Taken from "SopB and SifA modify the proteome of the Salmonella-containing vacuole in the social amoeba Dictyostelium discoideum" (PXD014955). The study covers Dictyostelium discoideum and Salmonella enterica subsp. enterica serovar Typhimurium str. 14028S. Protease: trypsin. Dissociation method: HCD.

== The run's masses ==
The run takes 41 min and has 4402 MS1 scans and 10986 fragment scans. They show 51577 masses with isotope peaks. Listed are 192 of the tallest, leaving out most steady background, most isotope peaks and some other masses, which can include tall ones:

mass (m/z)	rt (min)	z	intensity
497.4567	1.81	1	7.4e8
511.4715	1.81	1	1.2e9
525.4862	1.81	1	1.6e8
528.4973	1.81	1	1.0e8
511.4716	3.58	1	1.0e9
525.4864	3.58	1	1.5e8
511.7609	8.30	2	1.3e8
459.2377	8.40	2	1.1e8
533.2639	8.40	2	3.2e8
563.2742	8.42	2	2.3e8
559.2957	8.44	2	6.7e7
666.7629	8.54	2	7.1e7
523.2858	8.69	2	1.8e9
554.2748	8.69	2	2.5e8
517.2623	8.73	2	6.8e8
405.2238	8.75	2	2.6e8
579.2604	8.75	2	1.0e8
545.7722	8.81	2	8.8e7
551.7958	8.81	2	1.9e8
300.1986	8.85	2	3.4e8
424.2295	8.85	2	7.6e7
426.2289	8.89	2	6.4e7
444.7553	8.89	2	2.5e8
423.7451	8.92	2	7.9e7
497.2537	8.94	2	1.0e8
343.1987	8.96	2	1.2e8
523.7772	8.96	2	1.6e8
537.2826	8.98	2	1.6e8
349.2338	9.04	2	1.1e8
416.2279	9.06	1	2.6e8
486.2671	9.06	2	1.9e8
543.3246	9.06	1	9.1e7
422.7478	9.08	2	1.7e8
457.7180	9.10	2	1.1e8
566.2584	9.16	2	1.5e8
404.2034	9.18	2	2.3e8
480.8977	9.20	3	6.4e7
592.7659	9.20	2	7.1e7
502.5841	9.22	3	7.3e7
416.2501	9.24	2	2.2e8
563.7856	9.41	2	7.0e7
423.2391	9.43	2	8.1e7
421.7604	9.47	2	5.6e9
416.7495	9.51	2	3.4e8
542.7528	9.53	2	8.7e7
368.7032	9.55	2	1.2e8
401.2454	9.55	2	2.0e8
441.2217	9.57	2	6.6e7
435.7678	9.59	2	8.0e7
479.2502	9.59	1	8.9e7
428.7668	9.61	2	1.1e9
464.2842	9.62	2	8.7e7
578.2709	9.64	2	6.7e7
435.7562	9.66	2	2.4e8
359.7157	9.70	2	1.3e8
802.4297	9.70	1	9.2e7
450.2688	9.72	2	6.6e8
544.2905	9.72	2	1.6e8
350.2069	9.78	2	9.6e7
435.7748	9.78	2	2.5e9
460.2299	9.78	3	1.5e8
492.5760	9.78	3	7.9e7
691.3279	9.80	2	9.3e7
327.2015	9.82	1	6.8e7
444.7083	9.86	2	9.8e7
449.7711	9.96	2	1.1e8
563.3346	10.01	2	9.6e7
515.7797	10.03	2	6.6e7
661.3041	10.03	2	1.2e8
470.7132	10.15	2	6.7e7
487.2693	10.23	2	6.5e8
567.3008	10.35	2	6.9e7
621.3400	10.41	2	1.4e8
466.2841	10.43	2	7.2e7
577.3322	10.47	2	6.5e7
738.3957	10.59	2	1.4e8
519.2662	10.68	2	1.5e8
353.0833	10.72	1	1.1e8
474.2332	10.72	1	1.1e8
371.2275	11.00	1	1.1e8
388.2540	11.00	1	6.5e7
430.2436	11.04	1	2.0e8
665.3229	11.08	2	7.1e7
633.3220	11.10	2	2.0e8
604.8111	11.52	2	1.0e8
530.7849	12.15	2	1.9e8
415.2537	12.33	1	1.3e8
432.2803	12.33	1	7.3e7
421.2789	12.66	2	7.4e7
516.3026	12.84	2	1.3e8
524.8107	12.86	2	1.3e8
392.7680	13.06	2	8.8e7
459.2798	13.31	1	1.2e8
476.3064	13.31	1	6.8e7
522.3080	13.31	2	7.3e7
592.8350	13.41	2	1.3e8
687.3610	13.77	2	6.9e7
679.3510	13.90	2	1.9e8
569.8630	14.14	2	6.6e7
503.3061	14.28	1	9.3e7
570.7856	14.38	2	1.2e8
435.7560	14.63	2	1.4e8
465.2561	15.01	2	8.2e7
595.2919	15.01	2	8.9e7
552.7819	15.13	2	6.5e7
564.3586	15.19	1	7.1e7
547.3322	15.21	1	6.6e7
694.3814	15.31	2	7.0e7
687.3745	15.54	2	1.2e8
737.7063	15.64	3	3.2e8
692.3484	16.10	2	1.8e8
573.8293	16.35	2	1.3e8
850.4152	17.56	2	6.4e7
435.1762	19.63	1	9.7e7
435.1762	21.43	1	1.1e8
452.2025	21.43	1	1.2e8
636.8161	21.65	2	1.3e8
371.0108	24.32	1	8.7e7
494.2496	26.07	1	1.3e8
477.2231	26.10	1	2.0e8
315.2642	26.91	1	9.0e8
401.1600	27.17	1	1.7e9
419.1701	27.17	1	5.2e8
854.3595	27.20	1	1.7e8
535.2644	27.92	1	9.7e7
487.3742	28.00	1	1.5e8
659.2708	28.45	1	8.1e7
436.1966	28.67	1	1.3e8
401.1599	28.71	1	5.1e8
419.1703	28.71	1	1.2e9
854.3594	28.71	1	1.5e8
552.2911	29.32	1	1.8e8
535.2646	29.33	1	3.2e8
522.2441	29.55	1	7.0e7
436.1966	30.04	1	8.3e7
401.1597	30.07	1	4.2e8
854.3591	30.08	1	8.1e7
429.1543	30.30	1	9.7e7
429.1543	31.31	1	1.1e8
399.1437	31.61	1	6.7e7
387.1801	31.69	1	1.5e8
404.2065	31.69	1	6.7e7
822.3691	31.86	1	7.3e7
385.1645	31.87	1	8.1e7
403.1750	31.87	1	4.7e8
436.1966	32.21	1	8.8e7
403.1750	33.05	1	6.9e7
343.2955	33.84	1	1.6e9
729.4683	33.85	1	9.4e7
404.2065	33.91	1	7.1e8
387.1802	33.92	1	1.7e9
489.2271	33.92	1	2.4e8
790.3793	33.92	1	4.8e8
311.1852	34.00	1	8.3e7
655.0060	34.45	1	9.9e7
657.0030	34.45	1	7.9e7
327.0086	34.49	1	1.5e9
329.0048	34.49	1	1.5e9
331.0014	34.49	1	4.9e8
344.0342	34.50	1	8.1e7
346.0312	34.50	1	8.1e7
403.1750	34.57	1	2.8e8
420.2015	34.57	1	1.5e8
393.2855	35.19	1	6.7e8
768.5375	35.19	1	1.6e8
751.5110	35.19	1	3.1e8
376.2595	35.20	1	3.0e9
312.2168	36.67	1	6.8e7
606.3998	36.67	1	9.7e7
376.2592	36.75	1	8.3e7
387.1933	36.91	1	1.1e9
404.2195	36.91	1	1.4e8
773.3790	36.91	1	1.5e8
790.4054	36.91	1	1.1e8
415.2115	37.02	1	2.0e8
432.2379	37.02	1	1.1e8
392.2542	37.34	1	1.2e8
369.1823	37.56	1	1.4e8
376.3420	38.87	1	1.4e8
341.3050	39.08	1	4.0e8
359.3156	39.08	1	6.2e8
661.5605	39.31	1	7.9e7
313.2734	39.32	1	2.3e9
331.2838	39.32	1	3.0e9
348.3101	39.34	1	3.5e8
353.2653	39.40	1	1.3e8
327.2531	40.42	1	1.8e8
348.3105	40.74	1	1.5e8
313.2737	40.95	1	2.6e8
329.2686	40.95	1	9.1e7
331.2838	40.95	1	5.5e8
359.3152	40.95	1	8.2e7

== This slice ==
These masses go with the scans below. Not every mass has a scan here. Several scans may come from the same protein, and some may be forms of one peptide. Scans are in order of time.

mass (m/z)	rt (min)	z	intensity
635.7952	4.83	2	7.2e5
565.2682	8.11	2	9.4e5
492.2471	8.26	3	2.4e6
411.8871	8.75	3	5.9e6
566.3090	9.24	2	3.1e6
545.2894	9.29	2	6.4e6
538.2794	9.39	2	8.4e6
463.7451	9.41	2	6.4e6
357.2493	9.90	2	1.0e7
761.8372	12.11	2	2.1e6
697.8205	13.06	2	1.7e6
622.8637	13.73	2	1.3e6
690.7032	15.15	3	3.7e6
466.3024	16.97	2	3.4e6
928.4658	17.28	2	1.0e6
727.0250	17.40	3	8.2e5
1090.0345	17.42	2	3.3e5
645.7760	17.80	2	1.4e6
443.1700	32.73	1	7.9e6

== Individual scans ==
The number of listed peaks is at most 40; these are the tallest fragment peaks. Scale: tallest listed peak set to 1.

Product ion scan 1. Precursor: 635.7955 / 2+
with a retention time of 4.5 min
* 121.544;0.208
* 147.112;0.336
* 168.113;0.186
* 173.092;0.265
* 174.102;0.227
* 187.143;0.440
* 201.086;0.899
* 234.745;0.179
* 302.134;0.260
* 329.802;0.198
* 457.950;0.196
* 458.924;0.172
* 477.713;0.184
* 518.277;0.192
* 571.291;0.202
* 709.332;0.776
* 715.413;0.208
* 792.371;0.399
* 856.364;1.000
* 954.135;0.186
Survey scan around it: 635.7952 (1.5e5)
Peptide call: AETLM(+15.99)STGSTEK (confidence 90%)
From: Uncharacterized protein (DDB_G0281909, Q54T96)
Peak assignments: 147.112 (y1); 173.092 (a2); 201.086 (b2); 302.134 (b3); 709.332 (y7); 792.371 (y8-64); 856.364 (y8)

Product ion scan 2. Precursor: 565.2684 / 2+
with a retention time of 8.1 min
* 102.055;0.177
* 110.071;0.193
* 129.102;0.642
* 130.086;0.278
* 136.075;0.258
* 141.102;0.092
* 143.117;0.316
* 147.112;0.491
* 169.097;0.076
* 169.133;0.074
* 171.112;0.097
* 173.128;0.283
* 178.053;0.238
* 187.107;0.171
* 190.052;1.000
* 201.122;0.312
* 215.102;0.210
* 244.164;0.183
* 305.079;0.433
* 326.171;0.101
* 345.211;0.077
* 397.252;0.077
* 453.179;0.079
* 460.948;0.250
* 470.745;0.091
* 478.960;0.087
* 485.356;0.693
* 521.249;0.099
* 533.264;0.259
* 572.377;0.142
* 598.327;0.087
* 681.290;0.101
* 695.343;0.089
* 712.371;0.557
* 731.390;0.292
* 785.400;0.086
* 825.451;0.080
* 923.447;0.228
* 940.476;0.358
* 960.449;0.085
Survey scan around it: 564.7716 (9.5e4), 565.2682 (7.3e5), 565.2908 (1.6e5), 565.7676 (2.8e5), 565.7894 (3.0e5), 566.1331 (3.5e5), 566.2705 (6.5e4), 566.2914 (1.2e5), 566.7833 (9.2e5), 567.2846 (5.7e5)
Peptide call: (+42.01)-M(+15.99)DINSNHIK (confidence 99%)
From: SET domain-containing protein (DDB_G0268386, Q55FX4)
Peak assignments: 110.071 (imm. H); 129.102 (y1-18); 130.086 (y1-17); 147.112 (y1); 190.052 (b1); 305.079 (b2); 397.252 (y3); 453.179 (int(NSNH)); 470.745 (y8(2+)); 533.264 (precursor-64(2+)); 598.327 (y5); 695.343 (y6-17); 712.371 (y6); 825.451 (y7); 923.447 (y8-17); 940.476 (y8)

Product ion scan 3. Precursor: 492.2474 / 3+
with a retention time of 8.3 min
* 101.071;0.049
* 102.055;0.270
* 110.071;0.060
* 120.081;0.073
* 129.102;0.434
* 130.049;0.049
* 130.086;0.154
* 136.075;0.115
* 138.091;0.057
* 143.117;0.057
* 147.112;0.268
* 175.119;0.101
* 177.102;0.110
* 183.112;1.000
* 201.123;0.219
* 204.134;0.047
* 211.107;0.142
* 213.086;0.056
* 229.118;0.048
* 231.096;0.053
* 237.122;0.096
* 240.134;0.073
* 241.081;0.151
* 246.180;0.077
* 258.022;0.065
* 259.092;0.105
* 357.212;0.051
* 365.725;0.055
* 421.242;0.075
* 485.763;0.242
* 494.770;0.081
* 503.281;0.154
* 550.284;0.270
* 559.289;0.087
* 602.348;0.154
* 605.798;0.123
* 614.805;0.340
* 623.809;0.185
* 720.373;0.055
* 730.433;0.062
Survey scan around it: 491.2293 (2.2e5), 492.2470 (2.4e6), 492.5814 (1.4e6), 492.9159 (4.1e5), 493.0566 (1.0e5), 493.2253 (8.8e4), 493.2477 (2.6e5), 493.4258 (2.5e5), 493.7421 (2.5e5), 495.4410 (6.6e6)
Peptide call: EVEEEEKVEQVK (confidence 99%)
From: Uncharacterized protein (DDB_G0281909, Q54T96)
Peak assignments: 101.071 (imm. Q); 102.055 (a1); 129.102 (y1-18); 130.086 (y1-17); 147.112 (y1); 201.123 (a2); 211.107 (b2-18); 229.118 (b2); 231.096 (int(EE-28)); 241.081 (int(EE-18)); 246.180 (y2); 259.092 (int(EE)); 357.212 (y3-17); 365.725 (y6(2+)); 421.242 (y7-18(2+)); 485.763 (y8-18(2+)); 494.770 (y8(2+)); 503.281 (y4); 550.284 (y9-18(2+)); 559.289 (y9(2+)); 602.348 (y5); 614.805 (y10-18(2+)); 623.809 (y10(2+))

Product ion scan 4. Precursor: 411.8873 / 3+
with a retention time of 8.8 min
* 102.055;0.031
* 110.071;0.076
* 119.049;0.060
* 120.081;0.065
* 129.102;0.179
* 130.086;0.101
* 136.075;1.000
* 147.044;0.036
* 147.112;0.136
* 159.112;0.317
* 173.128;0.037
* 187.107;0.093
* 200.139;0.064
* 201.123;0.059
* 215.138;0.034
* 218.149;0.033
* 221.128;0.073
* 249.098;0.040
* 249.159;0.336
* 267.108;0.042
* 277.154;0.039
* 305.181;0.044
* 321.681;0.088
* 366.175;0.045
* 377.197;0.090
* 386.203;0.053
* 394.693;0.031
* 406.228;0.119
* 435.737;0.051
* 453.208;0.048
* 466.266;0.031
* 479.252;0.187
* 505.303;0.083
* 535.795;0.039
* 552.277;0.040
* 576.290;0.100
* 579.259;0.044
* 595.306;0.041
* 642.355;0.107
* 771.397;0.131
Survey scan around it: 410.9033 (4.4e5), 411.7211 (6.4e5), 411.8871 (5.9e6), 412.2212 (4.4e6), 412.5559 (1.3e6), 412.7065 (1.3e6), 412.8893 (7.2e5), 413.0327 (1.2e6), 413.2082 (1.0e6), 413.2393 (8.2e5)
Peptide call: YLSVEHVTSAK (confidence 99%)
From: Uncharacterized protein (DDB_G0281909, Q54T96)
Peak assignments: 102.055 (imm. E); 110.071 (imm. H); 129.102 (y1-18); 130.086 (y1-17); 136.075 (imm. Y); 147.112 (y1); 159.112 (int(SV-28)); 187.107 (int(SV)); 200.139 (y2-18); 201.123 (y2-17); 218.149 (y2); 249.098 (int(EH-18)); 249.159 (a2); 267.108 (int(EH)); 277.154 (b2); 305.181 (y3); 321.681 (y6(2+)); 366.175 (int(VEH)); 377.197 (y7-18(2+)); 386.203 (y7(2+)); 406.228 (y4); 435.737 (y8(2+)); 453.208 (int(SVEH)); 479.252 (y9(2+)); 535.795 (y10(2+)); 642.355 (y6); 771.397 (y7)

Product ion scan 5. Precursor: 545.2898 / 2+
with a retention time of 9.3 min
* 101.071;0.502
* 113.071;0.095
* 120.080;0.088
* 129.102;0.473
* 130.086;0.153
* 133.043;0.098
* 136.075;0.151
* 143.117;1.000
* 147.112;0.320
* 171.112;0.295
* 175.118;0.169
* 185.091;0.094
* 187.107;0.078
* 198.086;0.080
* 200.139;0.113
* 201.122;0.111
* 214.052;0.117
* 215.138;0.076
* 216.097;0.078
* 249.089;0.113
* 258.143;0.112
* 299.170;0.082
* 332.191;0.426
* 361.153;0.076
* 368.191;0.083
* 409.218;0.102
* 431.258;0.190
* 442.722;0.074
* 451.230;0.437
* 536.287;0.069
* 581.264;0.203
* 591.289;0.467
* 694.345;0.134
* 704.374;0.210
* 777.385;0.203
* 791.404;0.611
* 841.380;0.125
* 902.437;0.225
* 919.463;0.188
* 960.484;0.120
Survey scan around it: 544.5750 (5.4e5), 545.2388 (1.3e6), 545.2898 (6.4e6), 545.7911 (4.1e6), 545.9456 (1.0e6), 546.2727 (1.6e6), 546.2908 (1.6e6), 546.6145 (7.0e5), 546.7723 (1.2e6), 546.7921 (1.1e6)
Peptide call: GLQSIC(+57.02)VGQK (confidence 99%)
From: Uncharacterized protein (DDB_G0281909, Q54T96)
Peak assignments: 101.071 (imm. Q); 129.102 (y1-18); 130.086 (y1-17); 133.043 (imm. C(cam)); 143.117 (a2); 147.112 (y1); 171.112 (b2); 198.086 (int(QS-18)); 201.122 (int(SI)); 216.097 (int(QS)); 258.143 (y2-17); 299.170 (b3); 332.191 (y3); 361.153 (int(SIC(+57.02))); 368.191 (b4-18); 431.258 (y4); 451.230 (y8-18(2+)); 536.287 (precursor-18(2+)); 591.289 (y5); 704.374 (y6); 791.404 (y7); 902.437 (y8-17); 919.463 (y8)

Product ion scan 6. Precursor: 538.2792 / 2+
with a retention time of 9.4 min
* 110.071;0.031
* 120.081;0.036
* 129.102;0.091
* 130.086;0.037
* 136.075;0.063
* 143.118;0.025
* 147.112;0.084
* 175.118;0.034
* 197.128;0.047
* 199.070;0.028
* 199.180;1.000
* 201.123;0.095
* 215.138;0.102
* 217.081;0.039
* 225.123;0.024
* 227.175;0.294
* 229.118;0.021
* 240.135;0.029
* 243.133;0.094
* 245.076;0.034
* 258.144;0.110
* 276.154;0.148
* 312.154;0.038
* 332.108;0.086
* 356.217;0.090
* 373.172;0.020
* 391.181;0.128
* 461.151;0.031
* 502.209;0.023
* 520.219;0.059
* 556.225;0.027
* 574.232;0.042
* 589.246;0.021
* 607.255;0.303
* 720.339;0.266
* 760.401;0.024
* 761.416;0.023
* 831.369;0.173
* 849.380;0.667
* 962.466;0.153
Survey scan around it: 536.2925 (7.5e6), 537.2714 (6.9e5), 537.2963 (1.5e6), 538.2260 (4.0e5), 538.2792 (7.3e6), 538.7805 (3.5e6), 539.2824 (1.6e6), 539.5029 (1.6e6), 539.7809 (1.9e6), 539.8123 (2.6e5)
Peptide call: IIEISEDEK (confidence 99%)
From: Uncharacterized protein (DDB_G0281909, Q54T96)
Peak assignments: 129.102 (y1-18); 130.086 (y1-17); 147.112 (y1); 199.070 (int(SE-18)); 199.180 (a2); 201.123 (int(IS)); 215.138 (int(IE-28)); 217.081 (int(SE)); 225.123 (int(IE-18)); 227.175 (b2); 243.133 (int(IE)); 245.076 (int(ED)); 258.144 (y2-18); 276.154 (y2); 332.108 (int(SED)); 356.217 (b3); 373.172 (y3-18); 391.181 (y3); 461.151 (int(SEDE)); 502.209 (y4-18); 520.219 (y4); 589.246 (y5-18); 607.255 (y5); 720.339 (y6); 831.369 (y7-18); 849.380 (y7); 962.466 (y8)

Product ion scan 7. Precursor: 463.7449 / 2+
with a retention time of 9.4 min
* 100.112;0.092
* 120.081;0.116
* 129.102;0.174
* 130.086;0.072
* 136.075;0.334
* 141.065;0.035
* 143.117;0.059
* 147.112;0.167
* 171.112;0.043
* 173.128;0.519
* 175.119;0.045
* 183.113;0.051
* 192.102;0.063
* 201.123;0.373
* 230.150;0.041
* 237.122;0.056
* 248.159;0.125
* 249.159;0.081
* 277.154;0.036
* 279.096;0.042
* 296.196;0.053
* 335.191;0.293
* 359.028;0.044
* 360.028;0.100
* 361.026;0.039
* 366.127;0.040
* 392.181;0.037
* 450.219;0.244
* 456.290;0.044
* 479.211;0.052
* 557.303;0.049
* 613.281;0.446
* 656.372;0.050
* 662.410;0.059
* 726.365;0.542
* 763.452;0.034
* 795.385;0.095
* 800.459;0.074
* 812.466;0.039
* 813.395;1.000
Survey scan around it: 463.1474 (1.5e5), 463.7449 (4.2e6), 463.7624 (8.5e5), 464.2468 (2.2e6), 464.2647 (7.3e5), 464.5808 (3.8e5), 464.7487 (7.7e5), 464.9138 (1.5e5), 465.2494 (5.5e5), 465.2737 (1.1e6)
Peptide call: ISLYDSTK (confidence 99%)
From: Uncharacterized protein (DDB_G0281909, Q54T96)
Peak assignments: 129.102 (y1-18); 130.086 (y1-17); 136.075 (imm. Y); 147.112 (y1); 173.128 (a2); 183.113 (b2-18); 201.123 (b2); 230.150 (y2-18); 248.159 (y2); 249.159 (int(LY-28)); 277.154 (int(LY)); 279.096 (int(YD)); 296.196 (b3-18); 335.191 (y3); 366.127 (int(YDS)); 392.181 (int(LYD)); 450.219 (y4); 479.211 (int(SLYD)); 613.281 (y5); 726.365 (y6); 795.385 (y7-18); 813.395 (y7)

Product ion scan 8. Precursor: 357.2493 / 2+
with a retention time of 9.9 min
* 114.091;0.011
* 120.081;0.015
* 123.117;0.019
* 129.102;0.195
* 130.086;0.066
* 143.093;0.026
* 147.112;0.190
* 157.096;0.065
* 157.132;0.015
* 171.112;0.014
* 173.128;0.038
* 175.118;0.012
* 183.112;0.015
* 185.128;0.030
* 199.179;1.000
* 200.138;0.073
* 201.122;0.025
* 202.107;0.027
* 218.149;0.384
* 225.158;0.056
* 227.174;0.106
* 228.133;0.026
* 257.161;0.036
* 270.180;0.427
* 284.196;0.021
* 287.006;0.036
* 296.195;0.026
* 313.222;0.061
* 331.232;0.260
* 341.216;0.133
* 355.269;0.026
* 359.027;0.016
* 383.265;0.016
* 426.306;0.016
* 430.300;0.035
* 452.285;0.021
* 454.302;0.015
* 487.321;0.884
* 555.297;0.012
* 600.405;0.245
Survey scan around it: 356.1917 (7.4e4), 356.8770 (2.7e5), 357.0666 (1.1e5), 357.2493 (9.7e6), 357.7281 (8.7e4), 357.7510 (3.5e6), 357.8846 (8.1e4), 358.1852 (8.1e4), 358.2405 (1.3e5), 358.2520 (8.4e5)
Peptide call: LIGVLAK (confidence 99%)
From: Uncharacterized protein (DDB_G0281909, Q54T96)
Peak assignments: 129.102 (y1-18); 130.086 (y1-17); 147.112 (y1); 157.096 (int(GV)); 157.132 (int(LA-28)); 171.112 (int(IG)); 185.128 (int(LA)); 199.179 (a2); 200.138 (y2-18); 201.122 (y2-17); 218.149 (y2); 227.174 (b2); 270.180 (int(IGV)); 284.196 (b3); 313.222 (y3-18); 331.232 (y3); 341.216 (int(GVLA)); 355.269 (a4); 383.265 (b4); 430.300 (y4); 487.321 (y5); 600.405 (y6)

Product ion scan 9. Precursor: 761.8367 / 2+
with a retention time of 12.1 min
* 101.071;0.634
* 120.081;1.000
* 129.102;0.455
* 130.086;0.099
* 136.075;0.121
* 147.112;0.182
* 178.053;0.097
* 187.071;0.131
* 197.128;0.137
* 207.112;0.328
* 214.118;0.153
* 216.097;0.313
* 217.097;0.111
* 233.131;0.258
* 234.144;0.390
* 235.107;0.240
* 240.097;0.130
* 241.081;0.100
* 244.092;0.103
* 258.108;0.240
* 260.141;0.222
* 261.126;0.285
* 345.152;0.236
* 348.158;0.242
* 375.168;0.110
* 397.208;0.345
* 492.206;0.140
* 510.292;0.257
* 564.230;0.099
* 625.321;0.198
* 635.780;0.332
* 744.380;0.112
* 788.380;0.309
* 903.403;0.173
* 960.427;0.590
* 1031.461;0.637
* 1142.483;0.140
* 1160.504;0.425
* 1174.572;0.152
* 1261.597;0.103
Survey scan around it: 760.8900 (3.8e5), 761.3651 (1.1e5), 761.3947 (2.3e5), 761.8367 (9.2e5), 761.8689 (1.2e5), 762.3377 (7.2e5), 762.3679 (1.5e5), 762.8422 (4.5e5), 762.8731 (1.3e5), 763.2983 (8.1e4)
Peptide call: FSQEAGDYDLYSK (confidence 99%)
From: Uncharacterized protein (DDB_G0281909, Q54T96)
Peak assignments: 101.071 (imm. Q); 120.081 (imm. F); 129.102 (y1-18); 130.086 (y1-17); 136.075 (imm. Y); 147.112 (y1); 207.112 (a2); 216.097 (int(SQ)); 217.097 (b2-18); 234.144 (y2); 235.107 (b2); 240.097 (int(QE-18)); 244.092 (int(AGD)); 258.108 (int(QE)); 345.152 (b3-18); 397.208 (y3); 492.206 (b4); 510.292 (y4); 625.321 (y5); 635.780 (y11-18(2+)); 788.380 (y6); 903.403 (y7); 960.427 (y8); 1031.461 (y9); 1142.483 (y10-18); 1160.504 (y10)

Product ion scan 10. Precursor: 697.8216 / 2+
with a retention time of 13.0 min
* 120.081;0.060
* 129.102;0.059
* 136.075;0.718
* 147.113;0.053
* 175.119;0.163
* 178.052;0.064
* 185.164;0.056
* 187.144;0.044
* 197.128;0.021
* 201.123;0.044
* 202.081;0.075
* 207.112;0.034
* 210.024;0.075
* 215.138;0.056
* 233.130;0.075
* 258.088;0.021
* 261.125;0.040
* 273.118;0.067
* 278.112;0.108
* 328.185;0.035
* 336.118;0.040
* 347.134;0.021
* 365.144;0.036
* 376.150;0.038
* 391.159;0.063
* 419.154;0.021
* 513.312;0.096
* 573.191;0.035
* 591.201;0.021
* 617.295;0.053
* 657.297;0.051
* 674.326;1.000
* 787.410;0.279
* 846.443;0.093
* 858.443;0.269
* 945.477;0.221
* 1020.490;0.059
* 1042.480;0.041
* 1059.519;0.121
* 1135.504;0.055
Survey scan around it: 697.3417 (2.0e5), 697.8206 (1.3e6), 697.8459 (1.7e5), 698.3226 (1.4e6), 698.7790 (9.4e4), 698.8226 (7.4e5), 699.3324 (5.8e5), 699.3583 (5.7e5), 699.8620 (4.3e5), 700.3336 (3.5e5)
Peptide call: GDYNSALPC(+57.02)LER (confidence 99%)
From: Uncharacterized protein (DDB_G0281909, Q54T96)
Peak assignments: 136.075 (imm. Y); 175.119 (y1); 202.081 (int(NS)); 258.088 (int(PC(+57.02))); 273.118 (int(NSA)); 278.112 (int(YN)); 336.118 (b3); 347.134 (int(YNS-18)); 365.144 (int(YNS)); 591.201 (b6-17); 657.297 (y5-17); 674.326 (y5); 787.410 (y6); 858.443 (y7); 945.477 (y8); 1059.519 (y9)

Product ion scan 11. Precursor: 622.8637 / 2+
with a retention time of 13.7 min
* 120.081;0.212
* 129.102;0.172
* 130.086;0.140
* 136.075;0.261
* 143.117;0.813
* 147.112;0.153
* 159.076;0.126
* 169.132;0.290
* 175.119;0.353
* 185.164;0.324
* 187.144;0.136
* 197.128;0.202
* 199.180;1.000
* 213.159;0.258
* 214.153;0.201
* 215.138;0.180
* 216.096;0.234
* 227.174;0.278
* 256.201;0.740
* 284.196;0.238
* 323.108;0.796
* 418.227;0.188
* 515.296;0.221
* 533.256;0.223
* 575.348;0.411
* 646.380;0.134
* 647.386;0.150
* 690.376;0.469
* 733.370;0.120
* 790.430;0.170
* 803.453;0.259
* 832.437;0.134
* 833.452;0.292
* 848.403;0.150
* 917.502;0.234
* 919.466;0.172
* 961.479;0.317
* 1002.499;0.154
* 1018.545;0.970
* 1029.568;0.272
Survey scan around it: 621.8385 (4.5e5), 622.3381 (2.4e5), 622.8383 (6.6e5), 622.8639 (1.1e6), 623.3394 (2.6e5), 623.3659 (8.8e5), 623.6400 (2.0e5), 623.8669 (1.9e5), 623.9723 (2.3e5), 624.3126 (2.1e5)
Peptide call: IITNIDTISVR (confidence 99%)
From: Wntless-like transmembrane domain-containing protein (DDB_G0293444, Q54BT0)
Peak assignments: 175.119 (y1); 199.180 (a2); 227.174 (b2); 575.348 (y5); 690.376 (y6); 803.453 (y7); 917.502 (y8); 1018.545 (y9)

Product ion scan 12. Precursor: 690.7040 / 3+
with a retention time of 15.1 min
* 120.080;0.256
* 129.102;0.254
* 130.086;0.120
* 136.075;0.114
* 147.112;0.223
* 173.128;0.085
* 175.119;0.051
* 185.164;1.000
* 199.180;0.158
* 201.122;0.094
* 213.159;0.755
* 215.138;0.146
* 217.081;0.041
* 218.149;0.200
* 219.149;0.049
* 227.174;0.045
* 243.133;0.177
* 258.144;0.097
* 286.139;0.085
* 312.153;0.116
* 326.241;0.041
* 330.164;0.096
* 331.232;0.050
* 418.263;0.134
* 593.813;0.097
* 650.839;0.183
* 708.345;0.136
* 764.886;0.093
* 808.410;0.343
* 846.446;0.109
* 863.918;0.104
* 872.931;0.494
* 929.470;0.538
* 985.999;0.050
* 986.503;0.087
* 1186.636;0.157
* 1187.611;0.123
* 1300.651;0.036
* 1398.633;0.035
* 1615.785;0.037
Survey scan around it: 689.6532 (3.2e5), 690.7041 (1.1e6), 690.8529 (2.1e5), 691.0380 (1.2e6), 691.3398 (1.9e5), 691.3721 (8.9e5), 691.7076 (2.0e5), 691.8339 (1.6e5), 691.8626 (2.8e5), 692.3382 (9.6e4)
Peptide call: VLIESIDNPDKGELESIAK (confidence 99%)
From: Uncharacterized protein (DDB_G0281909, Q54T96)
Peak assignments: 129.102 (y1-18); 130.086 (y1-17); 147.112 (y1); 185.164 (a2); 199.180 (int(LI-28)); 201.122 (y2-17); 213.159 (b2); 215.138 (int(IE-28)); 217.081 (int(ES)); 218.149 (y2); 227.174 (int(LI)); 243.133 (int(IE)); 312.153 (int(IES-18)); 326.241 (b3); 330.164 (int(IES)); 331.232 (y3); 418.263 (y4); 593.813 (y11(2+)); 650.839 (y12(2+)); 708.345 (y13(2+)); 764.886 (y14(2+)); 808.410 (y15(2+)); 846.446 (y8); 863.918 (y16-18(2+)); 872.931 (y16(2+)); 929.470 (y17(2+)); 985.999 (y18(2+)); 986.503 (y18(2+) M+1); 1186.636 (y11); 1300.651 (y12); 1615.785 (y15)

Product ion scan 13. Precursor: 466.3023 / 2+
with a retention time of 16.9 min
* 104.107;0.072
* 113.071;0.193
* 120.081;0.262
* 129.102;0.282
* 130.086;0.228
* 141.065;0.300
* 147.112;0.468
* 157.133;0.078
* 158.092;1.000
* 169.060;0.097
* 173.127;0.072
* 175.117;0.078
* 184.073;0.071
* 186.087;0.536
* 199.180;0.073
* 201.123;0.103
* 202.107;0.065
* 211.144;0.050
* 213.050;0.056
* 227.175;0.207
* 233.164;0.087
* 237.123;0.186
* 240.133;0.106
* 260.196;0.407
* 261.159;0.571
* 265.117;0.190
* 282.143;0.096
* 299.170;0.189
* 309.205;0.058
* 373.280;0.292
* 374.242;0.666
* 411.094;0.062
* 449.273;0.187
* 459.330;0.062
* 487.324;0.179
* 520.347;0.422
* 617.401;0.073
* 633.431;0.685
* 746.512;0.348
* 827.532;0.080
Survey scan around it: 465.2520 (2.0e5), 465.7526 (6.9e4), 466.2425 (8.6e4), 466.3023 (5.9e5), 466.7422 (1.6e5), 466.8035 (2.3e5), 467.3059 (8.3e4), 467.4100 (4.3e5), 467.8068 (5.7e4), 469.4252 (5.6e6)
Peptide call: NAILFIIK (confidence 99%)
From: Uncharacterized protein (DDB_G0281909, Q54T96)
Peak assignments: 120.081 (imm. F); 129.102 (y1-18); 130.086 (y1-17); 147.112 (y1); 158.092 (a2); 169.060 (b2-17); 186.087 (b2); 199.180 (int(IL-28)); 227.175 (int(IL)); 233.164 (int(LF-28)); 260.196 (y2); 261.159 (int(LF)); 282.143 (b3-17); 299.170 (b3); 373.280 (y3); 374.242 (int(ILF)); 487.324 (int(ILFI)); 520.347 (y4); 633.431 (y5); 746.512 (y6)

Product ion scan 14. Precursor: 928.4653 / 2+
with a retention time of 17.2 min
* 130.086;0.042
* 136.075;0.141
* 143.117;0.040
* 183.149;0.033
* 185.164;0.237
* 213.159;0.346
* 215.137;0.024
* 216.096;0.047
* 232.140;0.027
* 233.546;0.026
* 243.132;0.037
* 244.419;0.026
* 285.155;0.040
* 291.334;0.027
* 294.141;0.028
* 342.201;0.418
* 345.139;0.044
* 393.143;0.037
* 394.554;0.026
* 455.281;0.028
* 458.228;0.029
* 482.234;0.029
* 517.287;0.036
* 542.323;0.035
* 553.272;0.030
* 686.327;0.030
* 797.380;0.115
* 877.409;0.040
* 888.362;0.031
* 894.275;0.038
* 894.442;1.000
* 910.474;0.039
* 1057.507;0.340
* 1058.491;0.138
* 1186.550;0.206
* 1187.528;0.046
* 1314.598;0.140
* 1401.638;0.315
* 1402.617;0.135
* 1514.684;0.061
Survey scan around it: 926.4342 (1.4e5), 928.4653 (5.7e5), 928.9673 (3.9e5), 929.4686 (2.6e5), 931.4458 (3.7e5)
Peptide call: IVEISQEYPPFASYGR (confidence 99%)
From: Uncharacterized protein (DDB_G0281909, Q54T96)
Peak assignments: 136.075 (imm. Y); 185.164 (a2); 213.159 (b2); 215.137 (int(EI-28)); 216.096 (int(SQ)); 232.140 (y2); 243.132 (int(EI)); 342.201 (b3); 345.139 (int(SQE)); 455.281 (b4); 482.234 (y4); 553.272 (y5); 877.409 (y8-17); 894.442 (y8); 1057.507 (y9); 1186.550 (y10); 1314.598 (y11); 1401.638 (y12)

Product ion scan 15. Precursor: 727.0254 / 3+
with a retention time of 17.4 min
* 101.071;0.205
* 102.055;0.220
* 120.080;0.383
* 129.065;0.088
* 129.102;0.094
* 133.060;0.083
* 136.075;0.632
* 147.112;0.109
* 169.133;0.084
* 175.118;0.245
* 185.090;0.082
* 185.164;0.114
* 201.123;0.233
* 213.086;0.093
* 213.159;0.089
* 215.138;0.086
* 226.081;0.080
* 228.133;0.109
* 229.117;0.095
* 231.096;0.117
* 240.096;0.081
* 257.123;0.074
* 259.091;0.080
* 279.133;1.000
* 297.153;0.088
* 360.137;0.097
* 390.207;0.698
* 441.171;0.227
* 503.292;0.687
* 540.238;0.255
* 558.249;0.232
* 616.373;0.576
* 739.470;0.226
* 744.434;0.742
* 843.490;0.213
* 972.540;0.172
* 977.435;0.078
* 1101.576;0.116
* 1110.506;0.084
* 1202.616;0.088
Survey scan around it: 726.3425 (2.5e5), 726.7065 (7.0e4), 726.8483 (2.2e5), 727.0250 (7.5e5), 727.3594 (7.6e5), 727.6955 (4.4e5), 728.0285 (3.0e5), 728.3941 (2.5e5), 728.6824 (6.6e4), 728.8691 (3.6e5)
Peptide call: ESNQVQQYTEEVQILSQR (confidence 99%)
From: Uncharacterized protein (DDB_G0281909, Q54T96)
Peak assignments: 101.071 (imm. Q); 102.055 (a1); 136.075 (imm. Y); 175.118 (y1); 201.123 (int(LS)); 213.086 (int(TE-18)); 228.133 (int(QV)); 229.117 (int(EV)); 231.096 (int(TE)); 257.123 (int(QQ)); 259.091 (int(EE)); 360.137 (int(TEE)); 390.207 (y3); 441.171 (b4-18); 503.292 (y4); 540.238 (b5-18); 558.249 (b5); 616.373 (y5); 744.434 (y6); 843.490 (y7); 972.540 (y8); 977.435 (b8); 1101.576 (y9); 1202.616 (y10)

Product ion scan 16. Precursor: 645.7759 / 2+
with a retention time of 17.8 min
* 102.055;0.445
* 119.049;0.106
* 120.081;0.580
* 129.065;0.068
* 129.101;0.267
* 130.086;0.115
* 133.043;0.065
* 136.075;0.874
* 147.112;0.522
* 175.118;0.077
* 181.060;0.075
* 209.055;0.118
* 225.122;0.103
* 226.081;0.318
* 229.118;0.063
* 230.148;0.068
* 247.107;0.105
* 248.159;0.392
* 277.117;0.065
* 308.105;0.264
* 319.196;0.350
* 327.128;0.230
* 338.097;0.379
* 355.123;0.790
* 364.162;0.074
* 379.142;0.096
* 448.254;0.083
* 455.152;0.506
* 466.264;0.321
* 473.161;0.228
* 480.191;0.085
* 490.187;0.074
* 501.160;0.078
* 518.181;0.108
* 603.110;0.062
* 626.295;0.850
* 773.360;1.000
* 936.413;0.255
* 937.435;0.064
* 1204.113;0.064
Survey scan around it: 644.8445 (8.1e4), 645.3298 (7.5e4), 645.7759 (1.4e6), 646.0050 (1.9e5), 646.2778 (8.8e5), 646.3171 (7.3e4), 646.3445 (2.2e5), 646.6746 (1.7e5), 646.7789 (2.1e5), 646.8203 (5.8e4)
Peptide call: (-17.03)-QNEYFC(+57.02)FATK (confidence 99%)
From: Uncharacterized protein (DDB_G0281909, Q54T96)
Peak assignments: 102.055 (imm. E); 120.081 (imm. F); 129.101 (y1-18); 130.086 (y1-17); 133.043 (imm. C(cam)); 136.075 (imm. Y); 147.112 (y1); 209.055 (b2-17); 226.081 (b2); 230.148 (y2-18); 248.159 (y2); 308.105 (int(FC(+57.02))); 319.196 (y3); 327.128 (a3); 338.097 (b3-17); 355.123 (b3); 379.142 (int(C(+57.02)FA)); 448.254 (y4-18); 466.264 (y4); 480.191 (int(C(+57.02)FAT)); 490.187 (a4); 501.160 (b4-17); 518.181 (b4); 626.295 (y5); 773.360 (y6)

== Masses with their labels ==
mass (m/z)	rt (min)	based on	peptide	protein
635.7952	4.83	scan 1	AETLM(+15.99)STGSTEK	Uncharacterized protein (Q54T96)
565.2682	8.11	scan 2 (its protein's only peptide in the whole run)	(+42.01)-M(+15.99)DINSNHIK	SET domain-containing protein (Q55FX4) (rests on one peptide)
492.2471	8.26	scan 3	EVEEEEKVEQVK	Uncharacterized protein (Q54T96)
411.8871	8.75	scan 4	YLSVEHVTSAK	Uncharacterized protein (Q54T96)
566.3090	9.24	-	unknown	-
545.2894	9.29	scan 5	GLQSIC(+57.02)VGQK	Uncharacterized protein (Q54T96)
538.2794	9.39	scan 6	IIEISEDEK	Uncharacterized protein (Q54T96)
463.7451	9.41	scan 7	ISLYDSTK	Uncharacterized protein (Q54T96)
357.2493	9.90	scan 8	LIGVLAK	Uncharacterized protein (Q54T96)
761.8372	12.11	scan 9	FSQEAGDYDLYSK	Uncharacterized protein (Q54T96)
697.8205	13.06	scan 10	GDYNSALPC(+57.02)LER	Uncharacterized protein (Q54T96)
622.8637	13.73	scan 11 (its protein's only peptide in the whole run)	IITNIDTISVR	Wntless-like transmembrane domain-containing protein (Q54BT0) (rests on one peptide)
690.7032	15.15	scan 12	VLIESIDNPDKGELESIAK	Uncharacterized protein (Q54T96)
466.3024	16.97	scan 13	NAILFIIK	Uncharacterized protein (Q54T96)
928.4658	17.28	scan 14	IVEISQEYPPFASYGR	Uncharacterized protein (Q54T96)
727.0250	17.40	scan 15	ESNQVQQYTEEVQILSQR	Uncharacterized protein (Q54T96)
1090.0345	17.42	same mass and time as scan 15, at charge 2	ESNQVQQYTEEVQILSQR	Uncharacterized protein (Q54T96)
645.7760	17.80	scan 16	(-17.03)-QNEYFC(+57.02)FATK	Uncharacterized protein (Q54T96)
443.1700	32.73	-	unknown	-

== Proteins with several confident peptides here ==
- Scans 1, 3, 4, 5, 6, 7, 8, 9, 10, 12, 13, 14, 15 and 16: 14 peptides of Uncharacterized protein (DDB_G0281909, Q54T96). These scans cover residues 60-77, 85-133, 137-155, 295-301, 321-332, 342-351, 356-376, 400-411, 532-540 and 583-590 of its 611 residues.